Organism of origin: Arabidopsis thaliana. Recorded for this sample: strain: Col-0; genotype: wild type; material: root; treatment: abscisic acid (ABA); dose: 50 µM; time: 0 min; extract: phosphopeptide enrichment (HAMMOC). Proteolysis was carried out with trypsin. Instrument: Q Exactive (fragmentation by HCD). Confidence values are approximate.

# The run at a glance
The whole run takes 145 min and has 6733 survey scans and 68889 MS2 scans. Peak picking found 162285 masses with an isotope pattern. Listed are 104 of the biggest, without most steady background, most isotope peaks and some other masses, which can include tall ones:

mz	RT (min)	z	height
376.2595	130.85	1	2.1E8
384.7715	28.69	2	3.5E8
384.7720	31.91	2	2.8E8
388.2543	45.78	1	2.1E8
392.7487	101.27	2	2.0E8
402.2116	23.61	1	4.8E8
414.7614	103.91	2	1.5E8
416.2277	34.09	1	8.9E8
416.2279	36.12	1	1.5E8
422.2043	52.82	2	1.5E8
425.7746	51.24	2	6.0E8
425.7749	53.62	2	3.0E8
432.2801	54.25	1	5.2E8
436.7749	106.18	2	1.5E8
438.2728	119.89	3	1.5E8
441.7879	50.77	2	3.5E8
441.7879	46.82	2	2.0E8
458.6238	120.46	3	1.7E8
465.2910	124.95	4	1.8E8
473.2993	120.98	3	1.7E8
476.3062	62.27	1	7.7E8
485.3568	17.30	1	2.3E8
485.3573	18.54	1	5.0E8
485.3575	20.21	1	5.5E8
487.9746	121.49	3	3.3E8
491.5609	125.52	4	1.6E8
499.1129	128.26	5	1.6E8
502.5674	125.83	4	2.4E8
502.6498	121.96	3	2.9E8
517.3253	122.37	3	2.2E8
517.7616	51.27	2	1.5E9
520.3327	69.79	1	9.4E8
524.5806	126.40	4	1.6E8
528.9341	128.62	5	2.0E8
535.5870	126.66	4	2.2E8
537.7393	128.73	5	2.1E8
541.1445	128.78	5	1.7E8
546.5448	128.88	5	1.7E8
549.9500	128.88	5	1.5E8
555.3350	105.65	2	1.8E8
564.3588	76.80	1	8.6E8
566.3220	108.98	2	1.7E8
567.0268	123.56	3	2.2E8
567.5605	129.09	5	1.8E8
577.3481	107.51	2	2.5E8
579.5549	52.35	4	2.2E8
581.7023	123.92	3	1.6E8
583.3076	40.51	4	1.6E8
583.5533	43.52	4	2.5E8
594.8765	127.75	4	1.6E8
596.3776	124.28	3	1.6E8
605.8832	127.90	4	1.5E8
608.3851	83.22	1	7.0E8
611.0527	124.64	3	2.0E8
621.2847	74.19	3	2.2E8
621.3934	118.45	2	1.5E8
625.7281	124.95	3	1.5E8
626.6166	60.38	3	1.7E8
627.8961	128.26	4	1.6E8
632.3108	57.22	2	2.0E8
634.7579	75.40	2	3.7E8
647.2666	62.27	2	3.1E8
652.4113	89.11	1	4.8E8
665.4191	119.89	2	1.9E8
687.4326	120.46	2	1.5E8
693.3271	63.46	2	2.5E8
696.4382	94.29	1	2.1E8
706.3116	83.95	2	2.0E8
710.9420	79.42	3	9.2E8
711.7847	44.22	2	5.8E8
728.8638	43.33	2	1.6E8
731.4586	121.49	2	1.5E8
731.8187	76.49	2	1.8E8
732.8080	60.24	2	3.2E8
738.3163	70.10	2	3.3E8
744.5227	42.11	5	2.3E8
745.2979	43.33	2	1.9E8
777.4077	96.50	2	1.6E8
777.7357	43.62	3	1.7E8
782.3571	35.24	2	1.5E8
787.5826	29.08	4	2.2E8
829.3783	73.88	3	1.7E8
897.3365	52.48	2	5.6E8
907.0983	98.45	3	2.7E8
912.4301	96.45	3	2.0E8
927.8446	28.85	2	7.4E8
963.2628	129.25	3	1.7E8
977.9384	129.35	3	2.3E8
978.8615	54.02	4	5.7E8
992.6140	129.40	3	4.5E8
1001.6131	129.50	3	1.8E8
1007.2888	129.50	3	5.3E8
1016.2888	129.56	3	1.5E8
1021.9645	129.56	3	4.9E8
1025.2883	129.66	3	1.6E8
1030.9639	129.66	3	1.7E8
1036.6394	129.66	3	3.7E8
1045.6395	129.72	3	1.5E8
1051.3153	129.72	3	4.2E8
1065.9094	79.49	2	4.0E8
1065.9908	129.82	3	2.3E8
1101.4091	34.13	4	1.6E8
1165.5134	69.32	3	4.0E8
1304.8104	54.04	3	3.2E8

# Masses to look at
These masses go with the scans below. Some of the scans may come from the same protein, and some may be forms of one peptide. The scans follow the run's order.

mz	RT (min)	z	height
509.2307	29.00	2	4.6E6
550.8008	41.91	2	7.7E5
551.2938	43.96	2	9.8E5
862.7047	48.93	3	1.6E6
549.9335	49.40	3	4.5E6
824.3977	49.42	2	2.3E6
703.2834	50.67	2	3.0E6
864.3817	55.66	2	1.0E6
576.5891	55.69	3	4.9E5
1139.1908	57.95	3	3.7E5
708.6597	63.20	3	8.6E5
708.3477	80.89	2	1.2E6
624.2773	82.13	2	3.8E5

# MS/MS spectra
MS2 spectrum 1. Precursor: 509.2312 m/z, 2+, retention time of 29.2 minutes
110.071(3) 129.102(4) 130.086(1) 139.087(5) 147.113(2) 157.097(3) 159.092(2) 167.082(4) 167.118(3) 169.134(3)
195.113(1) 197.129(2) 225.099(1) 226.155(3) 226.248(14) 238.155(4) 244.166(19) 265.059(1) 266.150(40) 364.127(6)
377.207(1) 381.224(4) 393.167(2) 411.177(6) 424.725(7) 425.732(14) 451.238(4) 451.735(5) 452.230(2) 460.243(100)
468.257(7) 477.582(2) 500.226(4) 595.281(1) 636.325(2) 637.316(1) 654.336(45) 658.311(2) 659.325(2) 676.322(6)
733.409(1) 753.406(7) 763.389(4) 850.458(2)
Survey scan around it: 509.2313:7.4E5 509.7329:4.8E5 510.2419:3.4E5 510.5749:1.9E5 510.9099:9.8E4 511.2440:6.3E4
Shortlist: {"S(+79.97)PVWSHPK": "99%"}
Source protein: CW-type domain-containing protein (C24_LOCUS16549, A0A5S9XN81)
Fragment annotation: 110.071 = imm(H), 129.102 = y1-H2O, 130.086 = y1-NH3, 147.113 = y1, 159.092 = imm(W), 167.082 = b2-H3PO4, 169.134 = internal PV-CO, 197.129 = internal PV, 225.099 = internal SH, 226.155 = y2-H2O, 244.166 = y2, 265.059 = b2, 266.150 = b3-H3PO4, 364.127 = b3, 377.207 = y6^2, 381.224 = y3, 393.167 = internal WSH-H2O, 411.177 = internal WSH, 425.732 = y7^2, 452.230 = b4-H3PO4, 460.243 = p-H3PO4^2, 468.257 = y4, 500.226 = p-H2O^2, 636.325 = y5-H2O, 654.336 = y5, 676.322 = b6-H3PO4, 753.406 = y6, 850.458 = y7

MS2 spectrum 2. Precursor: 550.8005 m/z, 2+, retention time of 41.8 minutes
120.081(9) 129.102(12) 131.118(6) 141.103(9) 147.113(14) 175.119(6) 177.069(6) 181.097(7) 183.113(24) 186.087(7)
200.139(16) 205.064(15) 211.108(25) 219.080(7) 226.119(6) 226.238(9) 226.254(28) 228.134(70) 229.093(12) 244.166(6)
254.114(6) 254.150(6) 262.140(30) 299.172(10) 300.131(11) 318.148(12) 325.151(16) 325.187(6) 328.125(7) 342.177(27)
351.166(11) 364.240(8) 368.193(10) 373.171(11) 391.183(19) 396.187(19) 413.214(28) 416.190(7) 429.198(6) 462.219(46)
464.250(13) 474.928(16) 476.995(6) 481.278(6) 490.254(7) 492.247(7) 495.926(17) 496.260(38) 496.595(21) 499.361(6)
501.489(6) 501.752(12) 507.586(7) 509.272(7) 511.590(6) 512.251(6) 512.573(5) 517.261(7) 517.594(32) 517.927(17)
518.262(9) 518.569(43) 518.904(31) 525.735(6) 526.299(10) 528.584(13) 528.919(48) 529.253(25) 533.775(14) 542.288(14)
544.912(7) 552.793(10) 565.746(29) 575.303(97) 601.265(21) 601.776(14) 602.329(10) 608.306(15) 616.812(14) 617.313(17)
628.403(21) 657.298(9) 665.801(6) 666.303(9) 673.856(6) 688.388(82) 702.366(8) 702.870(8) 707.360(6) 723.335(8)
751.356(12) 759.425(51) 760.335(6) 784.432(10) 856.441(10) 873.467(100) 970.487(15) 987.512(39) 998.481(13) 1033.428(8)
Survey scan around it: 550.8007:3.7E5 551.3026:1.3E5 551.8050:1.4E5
Shortlist: {"LNNAILAEDK": "99%"}
Source protein: Adenosine kinase 1 (ADK1, Q9SF85) (or a close relative)
Fragment annotation: 129.102 = y1-H2O, 147.113 = y1, 186.087 = internal NA, 200.139 = a2, 211.108 = b2-NH3, 228.134 = b2, 229.093 = internal NN, 262.140 = y2, 299.172 = internal NAI, 300.131 = internal NNA, 325.151 = b3-NH3, 342.177 = b3, 373.171 = y3-H2O, 391.183 = y3, 396.187 = b4-NH3, 413.214 = b4, 429.198 = internal LAED, 462.219 = y4, 509.272 = b5-NH3, 526.299 = b5, 542.288 = p-NH3^2, 575.303 = y5, 688.388 = y6, 759.425 = y7, 856.441 = y8-NH3, 873.467 = y8, 970.487 = y9-NH3, 987.512 = y9

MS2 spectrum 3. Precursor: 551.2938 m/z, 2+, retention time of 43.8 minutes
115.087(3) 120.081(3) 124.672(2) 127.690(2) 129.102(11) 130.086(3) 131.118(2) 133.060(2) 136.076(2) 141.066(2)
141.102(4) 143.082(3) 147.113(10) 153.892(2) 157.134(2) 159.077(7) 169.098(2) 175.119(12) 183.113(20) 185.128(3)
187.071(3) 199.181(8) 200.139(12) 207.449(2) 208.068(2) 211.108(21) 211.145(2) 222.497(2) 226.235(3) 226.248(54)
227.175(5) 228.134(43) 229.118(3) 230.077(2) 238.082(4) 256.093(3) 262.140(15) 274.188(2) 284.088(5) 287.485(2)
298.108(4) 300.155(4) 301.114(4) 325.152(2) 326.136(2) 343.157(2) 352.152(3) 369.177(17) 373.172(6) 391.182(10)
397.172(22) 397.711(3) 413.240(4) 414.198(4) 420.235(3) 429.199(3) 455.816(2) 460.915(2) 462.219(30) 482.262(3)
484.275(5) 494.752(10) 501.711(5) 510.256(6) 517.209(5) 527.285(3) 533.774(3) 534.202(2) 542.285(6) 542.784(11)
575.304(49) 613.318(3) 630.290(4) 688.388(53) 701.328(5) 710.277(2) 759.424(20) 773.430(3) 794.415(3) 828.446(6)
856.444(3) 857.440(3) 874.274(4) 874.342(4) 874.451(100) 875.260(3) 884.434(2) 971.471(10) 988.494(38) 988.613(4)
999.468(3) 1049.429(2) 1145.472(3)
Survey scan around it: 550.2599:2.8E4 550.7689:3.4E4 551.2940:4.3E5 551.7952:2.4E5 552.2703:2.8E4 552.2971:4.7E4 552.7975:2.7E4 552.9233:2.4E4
Compared with scan 2, this peptide measures about 0.99 Da heavier. Recurring here: that scan's b2, y1, y2, y3, y4, y5, y6 and y7. Moved by the same mass: scan 2's b3 to 343.157, b4 to 414.198, b5 to 527.285, y8 to 874.451, y9 to 988.494.
Shortlist: {"LNN(+0.98)AILAEDK": "99%"}
Source protein: Adenosine kinase 1 (ADK1, Q9SF85) (or a close relative)
Fragment annotation: 129.102 = y1-H2O, 130.086 = y1-NH3, 147.113 = y1, 157.134 = internal AI-CO, 159.077 = internal N(+0.98)A-CO, 185.128 = internal AI, 187.071 = internal N(+0.98)A, 199.181 = internal IL-CO, 200.139 = a2, 211.108 = b2-NH3, 227.175 = internal IL, 228.134 = b2, 230.077 = internal NN(+0.98), 262.140 = y2, 300.155 = internal N(+0.98)AI, 301.114 = internal NN(+0.98)A, 325.152 = b3-H2O, 326.136 = b3-NH3, 343.157 = b3, 373.172 = y3-H2O, 391.182 = y3, 397.172 = b4-NH3, 413.240 = internal N(+0.98)AIL, 414.198 = b4, 429.199 = internal LAED, 462.219 = y4, 494.752 = y9^2, 510.256 = b5-NH3, 527.285 = b5, 542.285 = p-H2O^2, 542.784 = p-NH3^2, 575.304 = y5, 688.388 = y6, 759.424 = y7, 856.444 = y8-H2O, 874.451 = y8, 971.471 = y9-NH3, 988.494 = y9

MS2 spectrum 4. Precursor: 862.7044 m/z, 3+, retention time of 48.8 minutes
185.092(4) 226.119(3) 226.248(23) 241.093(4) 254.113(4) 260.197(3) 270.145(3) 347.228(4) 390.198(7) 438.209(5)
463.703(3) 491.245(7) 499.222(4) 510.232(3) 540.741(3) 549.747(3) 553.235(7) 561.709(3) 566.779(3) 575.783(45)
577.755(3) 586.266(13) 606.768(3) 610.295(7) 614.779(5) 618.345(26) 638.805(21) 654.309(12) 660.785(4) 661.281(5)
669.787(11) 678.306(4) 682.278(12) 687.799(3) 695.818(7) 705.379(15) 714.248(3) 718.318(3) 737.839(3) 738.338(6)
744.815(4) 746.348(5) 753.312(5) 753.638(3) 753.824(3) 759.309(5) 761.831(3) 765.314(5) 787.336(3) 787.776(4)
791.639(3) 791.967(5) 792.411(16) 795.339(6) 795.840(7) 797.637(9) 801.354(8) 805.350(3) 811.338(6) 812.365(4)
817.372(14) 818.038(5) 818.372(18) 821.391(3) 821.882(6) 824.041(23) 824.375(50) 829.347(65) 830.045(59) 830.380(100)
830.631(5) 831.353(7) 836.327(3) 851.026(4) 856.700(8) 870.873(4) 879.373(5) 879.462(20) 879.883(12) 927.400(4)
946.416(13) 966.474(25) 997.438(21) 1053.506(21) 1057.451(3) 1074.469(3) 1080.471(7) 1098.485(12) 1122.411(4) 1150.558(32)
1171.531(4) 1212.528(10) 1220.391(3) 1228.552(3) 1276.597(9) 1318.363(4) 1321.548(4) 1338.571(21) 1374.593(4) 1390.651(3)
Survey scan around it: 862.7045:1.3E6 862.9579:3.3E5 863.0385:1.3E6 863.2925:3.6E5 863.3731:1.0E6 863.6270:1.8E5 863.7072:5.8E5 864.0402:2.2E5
Shortlist: {"AGATHDEFPATNGS(+79.97)PSSSSSPSSSIK": "99%"}
Source protein: Putative fucosyltransferase-like protein (FUT12, Q9FX97)
Fragment annotation: 185.092 = internal PS, 260.197 = y2, 270.145 = internal PAT, 347.228 = y3, 438.209 = b5, 463.703 = b9^2, 499.222 = b10^2, 540.741 = b11-H2O^2, 549.747 = b11^2, 553.235 = b6, 566.779 = y12-H2O^2, 575.783 = y12^2, 606.768 = b12^2, 610.295 = y13-H3PO4^2, 618.345 = y6, 638.805 = y14-H3PO4^2, 669.787 = b14-H3PO4^2, 682.278 = b7, 687.799 = y14^2, 705.379 = y7, 718.318 = b15-H3PO4^2, 744.815 = y15^2, 746.348 = y16-H3PO4^2, 761.831 = b16-H3PO4^2, 792.411 = y8, 795.339 = y16^2, 795.840 = y16^2+i, 801.354 = a8, 805.350 = b17-H3PO4^2, 811.338 = b8-H2O, 829.347 = b8, 830.045 = p-H3PO4^3, 830.380 = p-H3PO4^3+i, 856.700 = p-H2O^3, 870.873 = y18-NH3^2, 966.474 = y10, 997.438 = b10, 1053.506 = y11, 1080.471 = b11-H2O, 1098.485 = b11, 1150.558 = y12, 1212.528 = b12, 1276.597 = y14-H3PO4, 1338.571 = b14-H3PO4, 1390.651 = y15-H3PO4

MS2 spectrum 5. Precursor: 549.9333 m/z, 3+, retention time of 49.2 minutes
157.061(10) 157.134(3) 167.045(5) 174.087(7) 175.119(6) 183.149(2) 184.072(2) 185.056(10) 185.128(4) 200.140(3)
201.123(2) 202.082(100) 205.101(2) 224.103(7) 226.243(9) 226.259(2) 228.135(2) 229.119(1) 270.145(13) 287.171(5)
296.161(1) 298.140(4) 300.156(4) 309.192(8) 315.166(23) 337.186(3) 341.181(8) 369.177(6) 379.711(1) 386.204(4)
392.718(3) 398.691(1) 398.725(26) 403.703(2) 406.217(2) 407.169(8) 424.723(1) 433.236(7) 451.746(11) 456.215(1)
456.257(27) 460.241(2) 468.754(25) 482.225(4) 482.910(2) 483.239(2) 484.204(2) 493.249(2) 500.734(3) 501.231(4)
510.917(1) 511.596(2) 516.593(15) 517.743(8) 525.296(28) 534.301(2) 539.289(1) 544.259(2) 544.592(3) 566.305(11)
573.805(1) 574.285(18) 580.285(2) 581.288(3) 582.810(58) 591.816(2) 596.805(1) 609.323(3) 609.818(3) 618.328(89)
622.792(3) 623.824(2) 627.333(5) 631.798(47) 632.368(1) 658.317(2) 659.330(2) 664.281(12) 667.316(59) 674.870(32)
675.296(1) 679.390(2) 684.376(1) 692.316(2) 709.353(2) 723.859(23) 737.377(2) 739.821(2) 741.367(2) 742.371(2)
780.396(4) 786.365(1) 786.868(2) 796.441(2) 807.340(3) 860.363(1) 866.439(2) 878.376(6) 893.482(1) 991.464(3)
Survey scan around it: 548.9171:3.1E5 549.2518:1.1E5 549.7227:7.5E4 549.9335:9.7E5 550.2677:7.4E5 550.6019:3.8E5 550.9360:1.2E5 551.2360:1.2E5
Shortlist: {"SNIADLAS(+79.97)PSRPPSR": "99%"}
Source protein: CW-type domain-containing protein (C24_LOCUS16549, A0A5S9XN81)
Fragment annotation: 157.134 = internal IA-CO, 174.087 = a2, 175.119 = y1, 184.072 = b2-H2O, 185.056 = b2-NH3, 185.128 = internal IA, 200.140 = internal NI-CO, 201.123 = internal DL-CO, 202.082 = b2, 228.135 = internal NI, 229.119 = internal DL, 287.171 = a3, 298.140 = b3-NH3, 300.156 = internal IAD, 315.166 = b3, 369.177 = b4-NH3, 386.204 = b4, 398.725 = y7^2, 433.236 = y8-H3PO4^2, 456.257 = y4, 468.754 = y9-H3PO4^2, 482.225 = y8^2, 482.910 = y13^3, 483.239 = y13^3+i, 484.204 = b5-NH3, 501.231 = b5, 517.743 = y9^2, 525.296 = y10-H3PO4^2, 544.259 = p-NH3^3, 544.592 = p-NH3^3+i, 574.285 = y10^2, 582.810 = y11-H3PO4^2, 618.328 = y12-H3PO4^2, 622.792 = y11-H2O^2, 631.798 = y11^2, 658.317 = y12-H2O^2, 667.316 = y12^2, 674.870 = y13-H3PO4^2, 723.859 = y13^2, 796.441 = y7

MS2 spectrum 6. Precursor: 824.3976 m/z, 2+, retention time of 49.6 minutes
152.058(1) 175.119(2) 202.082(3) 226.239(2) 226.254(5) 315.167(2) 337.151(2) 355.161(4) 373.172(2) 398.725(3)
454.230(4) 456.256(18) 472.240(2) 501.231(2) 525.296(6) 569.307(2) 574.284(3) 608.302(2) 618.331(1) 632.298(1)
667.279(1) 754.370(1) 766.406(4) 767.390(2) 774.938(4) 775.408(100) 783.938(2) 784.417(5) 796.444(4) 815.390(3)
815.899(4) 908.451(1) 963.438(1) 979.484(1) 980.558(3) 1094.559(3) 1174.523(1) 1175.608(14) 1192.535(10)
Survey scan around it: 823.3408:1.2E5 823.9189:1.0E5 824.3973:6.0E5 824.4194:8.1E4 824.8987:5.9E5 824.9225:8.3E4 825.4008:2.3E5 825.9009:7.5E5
Same neutral mass as scan 5, in a different charge state and at about the same time. The peaks in common include that scan's b2, b3, b5, y1, y4, y7, y7^2 and y10^2.
Shortlist: {"SNIADLAS(+79.97)PSRPPSR": "99%"}
Source protein: CW-type domain-containing protein (C24_LOCUS16549, A0A5S9XN81)
Fragment annotation: 175.119 = y1, 202.082 = b2, 315.167 = b3, 398.725 = y7^2, 456.256 = y4, 501.231 = b5, 525.296 = y10-H3PO4^2, 574.284 = y10^2, 618.331 = y12-H3PO4^2, 754.370 = b8-H3PO4, 775.408 = p-H3PO4^2, 796.444 = y7, 815.390 = p-H2O^2, 815.899 = p-H2O^2+i, 963.438 = y8, 1094.559 = b11-H3PO4, 1174.523 = b11-H2O, 1192.535 = b11

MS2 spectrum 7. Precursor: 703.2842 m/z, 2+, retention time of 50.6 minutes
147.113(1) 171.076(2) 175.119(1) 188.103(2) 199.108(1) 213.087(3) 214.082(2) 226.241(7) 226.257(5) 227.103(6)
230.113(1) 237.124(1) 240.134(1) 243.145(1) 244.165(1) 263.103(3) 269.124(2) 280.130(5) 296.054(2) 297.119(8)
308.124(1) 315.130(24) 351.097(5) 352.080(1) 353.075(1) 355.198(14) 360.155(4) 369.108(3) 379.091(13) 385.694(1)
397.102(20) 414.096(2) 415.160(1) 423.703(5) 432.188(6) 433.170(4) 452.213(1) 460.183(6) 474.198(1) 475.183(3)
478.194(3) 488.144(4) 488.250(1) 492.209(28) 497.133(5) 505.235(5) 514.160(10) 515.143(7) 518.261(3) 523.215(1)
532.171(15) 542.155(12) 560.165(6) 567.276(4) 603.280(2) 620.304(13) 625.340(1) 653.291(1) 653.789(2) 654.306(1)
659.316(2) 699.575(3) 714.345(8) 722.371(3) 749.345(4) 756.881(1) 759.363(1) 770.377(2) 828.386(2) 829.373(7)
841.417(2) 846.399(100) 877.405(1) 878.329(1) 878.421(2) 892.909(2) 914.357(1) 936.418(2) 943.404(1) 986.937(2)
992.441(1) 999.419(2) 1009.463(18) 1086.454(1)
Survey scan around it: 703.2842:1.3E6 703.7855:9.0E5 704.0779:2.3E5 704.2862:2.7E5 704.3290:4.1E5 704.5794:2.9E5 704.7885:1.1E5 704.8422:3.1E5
Shortlist: {"SGC(+47.98)TYPEKPDFN": "90%"}
Source protein: Adenosine kinase 1 (ADK1, Q9SF85) (or a close relative)
Fragment annotation: 199.108 = internal PE-CO, 213.087 = internal PD, 227.103 = internal PE, 263.103 = y2-NH3, 280.130 = y2, 296.054 = b3, 355.198 = internal PEK, 360.155 = internal PDF, 369.108 = a4, 379.091 = b4-H2O, 397.102 = b4, 423.703 = y7^2, 474.198 = y4-H2O, 475.183 = y4-NH3, 488.250 = internal KPDF, 492.209 = y4, 505.235 = y8^2, 518.261 = internal YPEK, 532.171 = a5, 542.155 = b5-H2O, 560.165 = b5, 567.276 = internal PEKPD, 603.280 = y5-NH3, 620.304 = y5, 714.345 = internal PEKPDF, 749.345 = y6, 828.386 = y7-H2O, 829.373 = y7-NH3, 846.399 = y7, 914.357 = b8, 992.441 = y8-NH3, 1009.463 = y8

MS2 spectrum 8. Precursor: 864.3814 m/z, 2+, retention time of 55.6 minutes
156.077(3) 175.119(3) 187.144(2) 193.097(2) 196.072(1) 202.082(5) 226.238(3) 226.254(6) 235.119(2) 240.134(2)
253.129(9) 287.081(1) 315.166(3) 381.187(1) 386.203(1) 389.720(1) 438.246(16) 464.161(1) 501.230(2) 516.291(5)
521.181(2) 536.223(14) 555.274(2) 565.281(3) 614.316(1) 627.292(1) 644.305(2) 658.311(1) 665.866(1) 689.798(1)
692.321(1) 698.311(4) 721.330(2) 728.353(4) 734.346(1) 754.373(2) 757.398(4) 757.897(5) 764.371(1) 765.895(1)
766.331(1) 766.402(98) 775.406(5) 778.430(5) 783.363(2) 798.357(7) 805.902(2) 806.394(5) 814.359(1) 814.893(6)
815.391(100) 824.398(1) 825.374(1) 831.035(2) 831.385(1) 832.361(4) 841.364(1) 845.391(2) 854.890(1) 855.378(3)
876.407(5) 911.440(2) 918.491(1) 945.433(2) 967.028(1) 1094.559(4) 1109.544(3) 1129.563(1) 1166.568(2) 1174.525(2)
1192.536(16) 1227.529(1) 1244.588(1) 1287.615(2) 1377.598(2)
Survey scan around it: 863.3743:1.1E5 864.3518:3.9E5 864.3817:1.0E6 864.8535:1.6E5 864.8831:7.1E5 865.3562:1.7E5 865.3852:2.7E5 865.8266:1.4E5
Compared with scan 6, this peptide measures about 79.97 Da heavier. Recurring here: scan 6's b2, b3, b5, b11 and y1. Shifted by that mass: that scan's y4 to 536.223, y7 to 876.407.
Shortlist: {"SNIADLAS(+79.97)PSRPPS(+79.97)R": "99%"}
Source protein: CW-type domain-containing protein (C24_LOCUS16549, A0A5S9XN81)
Fragment annotation: 175.119 = y1, 202.082 = b2, 315.166 = b3, 386.203 = b4, 389.720 = y7-H3PO4^2, 438.246 = y4-H3PO4, 501.230 = b5, 536.223 = y4, 565.281 = y10-H3PO4^2, 614.316 = b6, 658.311 = y12-H3PO4^2, 692.321 = y5, 754.373 = b8-H3PO4, 778.430 = y7-H3PO4, 815.391 = p-H3PO4^2, 855.378 = p-H2O^2, 876.407 = y7, 945.433 = y8-H3PO4, 1094.559 = b11-H3PO4, 1174.525 = b11-H2O, 1192.536 = b11, 1227.529 = y10, 1244.588 = y11-H3PO4

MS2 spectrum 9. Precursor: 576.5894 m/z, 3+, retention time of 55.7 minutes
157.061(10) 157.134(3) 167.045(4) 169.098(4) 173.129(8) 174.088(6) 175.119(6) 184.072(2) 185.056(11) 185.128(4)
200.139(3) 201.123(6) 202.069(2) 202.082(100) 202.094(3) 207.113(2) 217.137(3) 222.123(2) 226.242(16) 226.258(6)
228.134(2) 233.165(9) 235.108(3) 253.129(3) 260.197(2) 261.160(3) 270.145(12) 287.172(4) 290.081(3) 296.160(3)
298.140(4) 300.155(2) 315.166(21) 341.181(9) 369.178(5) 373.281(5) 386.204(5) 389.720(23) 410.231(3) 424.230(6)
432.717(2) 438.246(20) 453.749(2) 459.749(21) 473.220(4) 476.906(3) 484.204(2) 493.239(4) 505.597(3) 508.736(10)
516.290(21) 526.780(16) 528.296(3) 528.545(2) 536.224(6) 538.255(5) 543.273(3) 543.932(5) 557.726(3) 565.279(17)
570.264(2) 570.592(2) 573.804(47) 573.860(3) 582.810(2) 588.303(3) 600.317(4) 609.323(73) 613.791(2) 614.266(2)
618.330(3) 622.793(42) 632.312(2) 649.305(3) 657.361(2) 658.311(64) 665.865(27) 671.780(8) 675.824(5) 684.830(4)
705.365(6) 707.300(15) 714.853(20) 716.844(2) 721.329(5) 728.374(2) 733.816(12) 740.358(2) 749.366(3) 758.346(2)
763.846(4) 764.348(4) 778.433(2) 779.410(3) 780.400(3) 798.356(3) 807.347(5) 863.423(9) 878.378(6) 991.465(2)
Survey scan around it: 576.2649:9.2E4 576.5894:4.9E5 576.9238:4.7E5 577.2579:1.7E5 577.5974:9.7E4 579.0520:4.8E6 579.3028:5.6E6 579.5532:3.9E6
The same neutral mass as scan 8, at another charge and at about the same time. Shared peaks include scan 8's b2, b3, b4, y1 and y4.
Shortlist: {"SNIADLAS(+79.97)PSRPPS(+79.97)R": "98%"}
Source protein: CW-type domain-containing protein (C24_LOCUS16549, A0A5S9XN81)
Fragment annotation: 157.134 = internal IA-CO, 174.088 = a2, 175.119 = y1, 184.072 = b2-H2O, 185.056 = b2-NH3, 185.128 = internal IA, 200.139 = internal NI-CO, 202.082 = b2, 228.134 = internal NI, 287.172 = a3, 298.140 = b3-NH3, 300.155 = internal IAD, 315.166 = b3, 369.178 = b4-NH3, 386.204 = b4, 389.720 = y7-H3PO4^2, 438.246 = y4-H3PO4, 473.220 = y8-H3PO4^2, 484.204 = b5-NH3, 508.736 = y9-H3PO4^2, 536.224 = y4, 543.932 = p-H3PO4^3, 557.726 = y9^2, 565.279 = y10-H3PO4^2, 614.266 = y10^2, 622.793 = y11-H3PO4^2, 658.311 = y12-H3PO4^2, 671.780 = y11^2, 707.300 = y12^2, 714.853 = y13-H3PO4^2, 763.846 = y13^2, 764.348 = y13^2+i, 778.433 = y7-H3PO4

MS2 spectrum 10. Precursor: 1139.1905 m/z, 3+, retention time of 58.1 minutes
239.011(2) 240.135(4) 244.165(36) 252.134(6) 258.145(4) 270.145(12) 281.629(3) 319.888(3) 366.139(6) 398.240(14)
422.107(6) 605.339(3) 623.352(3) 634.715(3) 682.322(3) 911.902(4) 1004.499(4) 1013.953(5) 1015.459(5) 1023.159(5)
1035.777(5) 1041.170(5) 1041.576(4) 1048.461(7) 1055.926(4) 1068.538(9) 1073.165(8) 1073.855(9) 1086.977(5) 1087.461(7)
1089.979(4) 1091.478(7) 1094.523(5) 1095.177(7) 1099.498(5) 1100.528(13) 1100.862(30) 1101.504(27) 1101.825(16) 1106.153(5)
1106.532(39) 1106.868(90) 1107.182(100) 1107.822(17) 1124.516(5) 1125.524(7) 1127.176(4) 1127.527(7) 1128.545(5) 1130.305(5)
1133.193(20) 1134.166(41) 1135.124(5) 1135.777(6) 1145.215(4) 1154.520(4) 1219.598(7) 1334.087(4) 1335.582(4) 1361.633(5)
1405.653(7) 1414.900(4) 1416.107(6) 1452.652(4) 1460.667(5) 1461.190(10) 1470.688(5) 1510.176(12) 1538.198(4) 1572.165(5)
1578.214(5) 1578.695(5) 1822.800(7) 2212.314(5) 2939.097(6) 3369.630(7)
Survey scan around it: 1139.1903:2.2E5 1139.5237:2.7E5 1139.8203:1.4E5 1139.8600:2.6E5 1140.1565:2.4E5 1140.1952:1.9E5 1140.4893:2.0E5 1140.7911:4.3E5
Shortlist: {"TPAKPQS(+79.97)STGTRS(+79.97)PNNLLGESQSGNAASSSVPK": "35%", "TPAKPQSS(+79.97)TGTRS(+79.97)PNNLLGESQSGNAASSSVPK": "25%", "TPAKPQS(+79.97)S(+79.97)TGTRSPNNLLGESQSGNAASSSVPK": "10%", "TPAKPQSST(+79.97)GTRS(+79.97)PNNLLGESQSGNAASSSVPK": "5%"}
Localization is not certain.
Source protein: CW-type domain-containing protein (C24_LOCUS16549, A0A5S9XN81), if the peptide is right
Fragment annotation (first sequence): 244.165 = y2, 252.134 = b3-H2O, 270.145 = b3, 398.240 = b4, 605.339 = b6-H2O, 623.352 = b6, 1004.499 = y11, 1089.979 = b20-H2O^2, 1106.532 = p-H3PO4^3, 1106.868 = p-H3PO4^3+i, 1133.193 = p-H2O^3, 1219.598 = y13, 1335.582 = b25^2, 1361.633 = b13-H3PO4, 1405.653 = y15, 1460.667 = y29-H3PO4^2

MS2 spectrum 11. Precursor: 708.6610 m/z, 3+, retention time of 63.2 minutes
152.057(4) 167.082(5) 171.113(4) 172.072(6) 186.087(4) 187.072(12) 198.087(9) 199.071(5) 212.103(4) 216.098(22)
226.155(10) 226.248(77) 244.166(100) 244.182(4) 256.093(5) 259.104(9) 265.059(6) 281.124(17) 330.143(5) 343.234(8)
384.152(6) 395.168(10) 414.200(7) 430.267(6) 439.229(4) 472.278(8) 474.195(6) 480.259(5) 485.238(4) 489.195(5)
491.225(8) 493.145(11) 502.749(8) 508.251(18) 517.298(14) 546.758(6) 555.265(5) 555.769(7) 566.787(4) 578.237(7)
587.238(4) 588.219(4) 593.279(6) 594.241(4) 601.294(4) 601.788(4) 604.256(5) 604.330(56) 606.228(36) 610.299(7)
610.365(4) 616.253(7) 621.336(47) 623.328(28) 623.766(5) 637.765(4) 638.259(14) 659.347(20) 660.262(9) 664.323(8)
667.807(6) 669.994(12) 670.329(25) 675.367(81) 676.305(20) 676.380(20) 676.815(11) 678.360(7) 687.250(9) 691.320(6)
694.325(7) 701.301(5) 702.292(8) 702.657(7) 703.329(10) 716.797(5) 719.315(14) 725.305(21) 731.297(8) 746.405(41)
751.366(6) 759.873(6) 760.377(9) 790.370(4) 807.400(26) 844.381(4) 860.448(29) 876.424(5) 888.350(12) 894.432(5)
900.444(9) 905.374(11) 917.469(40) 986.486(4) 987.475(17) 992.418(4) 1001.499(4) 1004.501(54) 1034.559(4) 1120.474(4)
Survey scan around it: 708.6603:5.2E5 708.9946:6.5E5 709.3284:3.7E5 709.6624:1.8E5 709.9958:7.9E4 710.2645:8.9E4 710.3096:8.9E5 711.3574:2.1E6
Shortlist: {"S(+79.97)PNNLLGESQSGNAASSSVPK": "99%"}
Source protein: CW-type domain-containing protein (C24_LOCUS16549, A0A5S9XN81)
Fragment annotation: 167.082 = b2-H3PO4, 171.113 = internal LG, 172.072 = internal GN, 186.087 = internal NA, 187.072 = internal GE, 198.087 = internal SQ-H2O, 212.103 = internal PN, 216.098 = internal SQ, 226.155 = y2-H2O, 244.166 = y2, 259.104 = internal SGN, 265.059 = b2, 281.124 = b3-H3PO4, 330.143 = internal SGNA, 343.234 = y3, 395.168 = b4-H3PO4, 430.267 = y4, 439.229 = internal PNNL, 493.145 = b4, 502.749 = y11^2, 508.251 = b5-H3PO4, 517.298 = y5, 566.787 = y12^2, 578.237 = a5, 588.219 = b5-H2O, 601.294 = y13-H2O^2, 601.788 = y13-NH3^2, 604.330 = y6, 606.228 = b5, 610.299 = y13^2, 621.336 = b6-H3PO4, 675.367 = y7, 678.360 = b7-H3PO4, 691.320 = a6, 694.325 = y15-H2O^2, 701.301 = b6-H2O, 702.292 = b6-NH3, 702.657 = p-H2O^3, 703.329 = y15^2, 719.315 = b6, 746.405 = y8, 751.366 = y16-NH3^2, 759.873 = y16^2, 760.377 = y16^2+i, 807.400 = b8-H3PO4, 860.448 = y9, 888.350 = b8-NH3, 894.432 = b9-H3PO4, 900.444 = y10-NH3, 905.374 = b8, 917.469 = y10, 986.486 = y11-H2O, 987.475 = y11-NH3, 1004.501 = y11, 1120.474 = b10

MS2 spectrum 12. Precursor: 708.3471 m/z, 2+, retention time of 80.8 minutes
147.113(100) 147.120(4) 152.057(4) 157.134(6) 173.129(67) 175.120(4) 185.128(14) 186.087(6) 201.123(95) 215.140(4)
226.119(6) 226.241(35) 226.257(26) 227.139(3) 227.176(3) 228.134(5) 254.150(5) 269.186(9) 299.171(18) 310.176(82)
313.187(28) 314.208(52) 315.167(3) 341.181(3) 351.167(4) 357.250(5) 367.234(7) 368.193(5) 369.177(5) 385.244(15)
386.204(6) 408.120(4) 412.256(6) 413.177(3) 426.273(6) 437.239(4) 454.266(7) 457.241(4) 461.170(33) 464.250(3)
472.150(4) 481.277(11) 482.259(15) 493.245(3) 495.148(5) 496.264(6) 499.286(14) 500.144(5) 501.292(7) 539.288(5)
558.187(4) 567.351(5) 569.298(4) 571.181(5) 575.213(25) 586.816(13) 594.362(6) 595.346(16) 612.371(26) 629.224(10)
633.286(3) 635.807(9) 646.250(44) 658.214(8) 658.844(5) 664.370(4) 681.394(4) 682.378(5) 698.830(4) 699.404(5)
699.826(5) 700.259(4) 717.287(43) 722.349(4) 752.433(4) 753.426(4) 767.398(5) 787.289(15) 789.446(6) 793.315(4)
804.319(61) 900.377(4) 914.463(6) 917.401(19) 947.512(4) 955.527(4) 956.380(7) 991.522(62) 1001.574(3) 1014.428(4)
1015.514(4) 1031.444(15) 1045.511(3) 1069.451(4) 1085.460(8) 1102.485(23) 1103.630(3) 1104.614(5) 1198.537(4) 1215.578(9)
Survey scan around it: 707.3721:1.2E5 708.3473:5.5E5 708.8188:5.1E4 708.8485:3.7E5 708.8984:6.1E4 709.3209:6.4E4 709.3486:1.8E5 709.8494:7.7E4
Shortlist: {"SLIANLSAANC(+47.98)YK": "90%"}
Source protein: Adenosine kinase 1 (ADK1, Q9SF85) (or a close relative)
Fragment annotation: 147.113 = y1, 157.134 = internal IA-CO, 173.129 = a2, 185.128 = internal IA, 186.087 = internal AN, 201.123 = b2, 227.176 = internal LI, 228.134 = internal NL, 299.171 = internal IAN, 310.176 = y2, 314.208 = b3, 315.167 = internal NLS, 357.250 = a4, 367.234 = b4-H2O, 385.244 = b4, 386.204 = internal ANLS, 408.120 = internal AANC(+47.98), 412.256 = internal LIAN, 461.170 = y3, 481.277 = b5-H2O, 482.259 = b5-NH3, 499.286 = b5, 500.144 = internal ANC(+47.98)Y, 558.187 = y4-NH3, 575.213 = y4, 594.362 = b6-H2O, 595.346 = b6-NH3, 612.371 = b6, 629.224 = y5-NH3, 646.250 = y5, 681.394 = b7-H2O, 682.378 = b7-NH3, 699.404 = b7, 699.826 = p-NH3^2, 700.259 = y6-NH3, 717.287 = y6, 752.433 = b8-H2O, 787.289 = y7-NH3, 804.319 = y7, 900.377 = y8-NH3, 917.401 = y8, 955.527 = b10, 1014.428 = y9-NH3, 1031.444 = y9, 1085.460 = y10-NH3, 1102.485 = y10, 1198.537 = y11-NH3, 1215.578 = y11

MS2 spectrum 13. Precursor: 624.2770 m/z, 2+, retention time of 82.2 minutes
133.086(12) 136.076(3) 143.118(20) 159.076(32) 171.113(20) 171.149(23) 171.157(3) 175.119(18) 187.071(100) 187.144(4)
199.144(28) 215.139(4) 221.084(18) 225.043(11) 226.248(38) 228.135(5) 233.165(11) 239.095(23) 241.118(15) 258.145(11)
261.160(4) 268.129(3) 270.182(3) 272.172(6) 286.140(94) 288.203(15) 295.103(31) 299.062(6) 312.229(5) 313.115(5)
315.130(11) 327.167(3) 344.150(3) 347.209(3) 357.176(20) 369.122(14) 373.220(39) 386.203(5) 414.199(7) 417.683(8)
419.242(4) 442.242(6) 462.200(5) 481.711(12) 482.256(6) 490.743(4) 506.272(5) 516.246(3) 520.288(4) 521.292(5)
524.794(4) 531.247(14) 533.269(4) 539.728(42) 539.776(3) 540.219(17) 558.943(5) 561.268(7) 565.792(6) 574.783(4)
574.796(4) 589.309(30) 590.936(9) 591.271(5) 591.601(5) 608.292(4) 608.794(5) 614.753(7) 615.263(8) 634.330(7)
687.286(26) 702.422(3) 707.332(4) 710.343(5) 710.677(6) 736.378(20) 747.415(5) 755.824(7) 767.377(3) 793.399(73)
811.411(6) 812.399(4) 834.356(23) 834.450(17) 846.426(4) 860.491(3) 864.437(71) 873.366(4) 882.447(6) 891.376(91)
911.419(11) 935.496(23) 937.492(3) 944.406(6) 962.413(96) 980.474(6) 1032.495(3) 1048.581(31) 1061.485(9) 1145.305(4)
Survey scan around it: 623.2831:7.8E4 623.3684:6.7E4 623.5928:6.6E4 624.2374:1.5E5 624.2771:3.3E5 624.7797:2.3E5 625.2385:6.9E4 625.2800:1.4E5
Shortlist: {"DAVAGFFS(+79.97)PTR": "99%"}
Source protein: TOD1/MUCI70 glycosyltransferase-like domain-containing protein (C24_LOCUS20609, A0A5S9Y057)
Fragment annotation: 143.118 = internal AV-CO, 159.076 = a2, 171.113 = internal AV, 175.119 = y1, 187.071 = b2, 228.135 = internal VAG, 258.145 = a3, 268.129 = b3-H2O, 286.140 = b3, 344.150 = y5^2, 357.176 = b4, 373.220 = y3, 386.203 = a5, 414.199 = b5, 417.683 = y6^2, 442.242 = y4-H3PO4, 481.711 = y8^2, 482.256 = y9-H3PO4^2, 531.247 = y9^2, 533.269 = a6, 540.219 = y4, 561.268 = b6, 589.309 = y5-H3PO4, 687.286 = y5, 736.378 = y6-H3PO4, 793.399 = y7-H3PO4, 834.356 = y6, 864.437 = y8-H3PO4, 873.366 = y7-H2O, 891.376 = y7, 944.406 = y8-H2O, 962.413 = y8, 1061.485 = y9

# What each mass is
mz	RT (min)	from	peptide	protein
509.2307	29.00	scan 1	S(+79.97)PVWSHPK	CW-type domain-containing protein (A0A5S9XN81)
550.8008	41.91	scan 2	LNNAILAEDK	ADK1 (or a close relative)
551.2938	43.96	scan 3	LNN(+0.98)AILAEDK	ADK1 (or a close relative)
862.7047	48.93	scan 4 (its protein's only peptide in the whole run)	AGATHDEFPATNGS(+79.97)PSSSSSPSSSIK	FUT12 (rests on one peptide)
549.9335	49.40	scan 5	SNIADLAS(+79.97)PSRPPSR	CW-type domain-containing protein (A0A5S9XN81)
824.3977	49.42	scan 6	SNIADLAS(+79.97)PSRPPSR	CW-type domain-containing protein (A0A5S9XN81)
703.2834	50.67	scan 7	SGC(+47.98)TYPEKPDFN	ADK1 (or a close relative)
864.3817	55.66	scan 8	SNIADLAS(+79.97)PSRPPS(+79.97)R	CW-type domain-containing protein (A0A5S9XN81)
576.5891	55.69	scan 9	SNIADLAS(+79.97)PSRPPS(+79.97)R	CW-type domain-containing protein (A0A5S9XN81)
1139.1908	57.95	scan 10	TPAKPQS(+79.97)STGTRS(+79.97)PNNLLGESQSGNAASSSVPK (only a guess)	CW-type domain-containing protein (A0A5S9XN81), if the peptide is right
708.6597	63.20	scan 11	S(+79.97)PNNLLGESQSGNAASSSVPK	CW-type domain-containing protein (A0A5S9XN81)
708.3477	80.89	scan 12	SLIANLSAANC(+47.98)YK	ADK1 (or a close relative)
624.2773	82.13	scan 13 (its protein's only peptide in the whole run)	DAVAGFFS(+79.97)PTR	TOD1/MUCI70 glycosyltransferase-like domain-containing protein (A0A5S9Y057) (rests on one peptide)

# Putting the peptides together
- Scans 1, 5, 6, 8, 9 and 11: 3 peptides of CW-type domain-containing protein (C24_LOCUS16549, A0A5S9XN81). These scans cover residues 93-100, 113-133 and 1106-1120 of its 1425 residues. Scan 10 may belong here too.
- Scans 2, 3, 7 and 12: 3 peptides of Adenosine kinase 1 (ADK1, Q9SF85). These scans cover residues 36-45, 133-145 and 333-344 of its 344 residues. Each could also come from a close relative.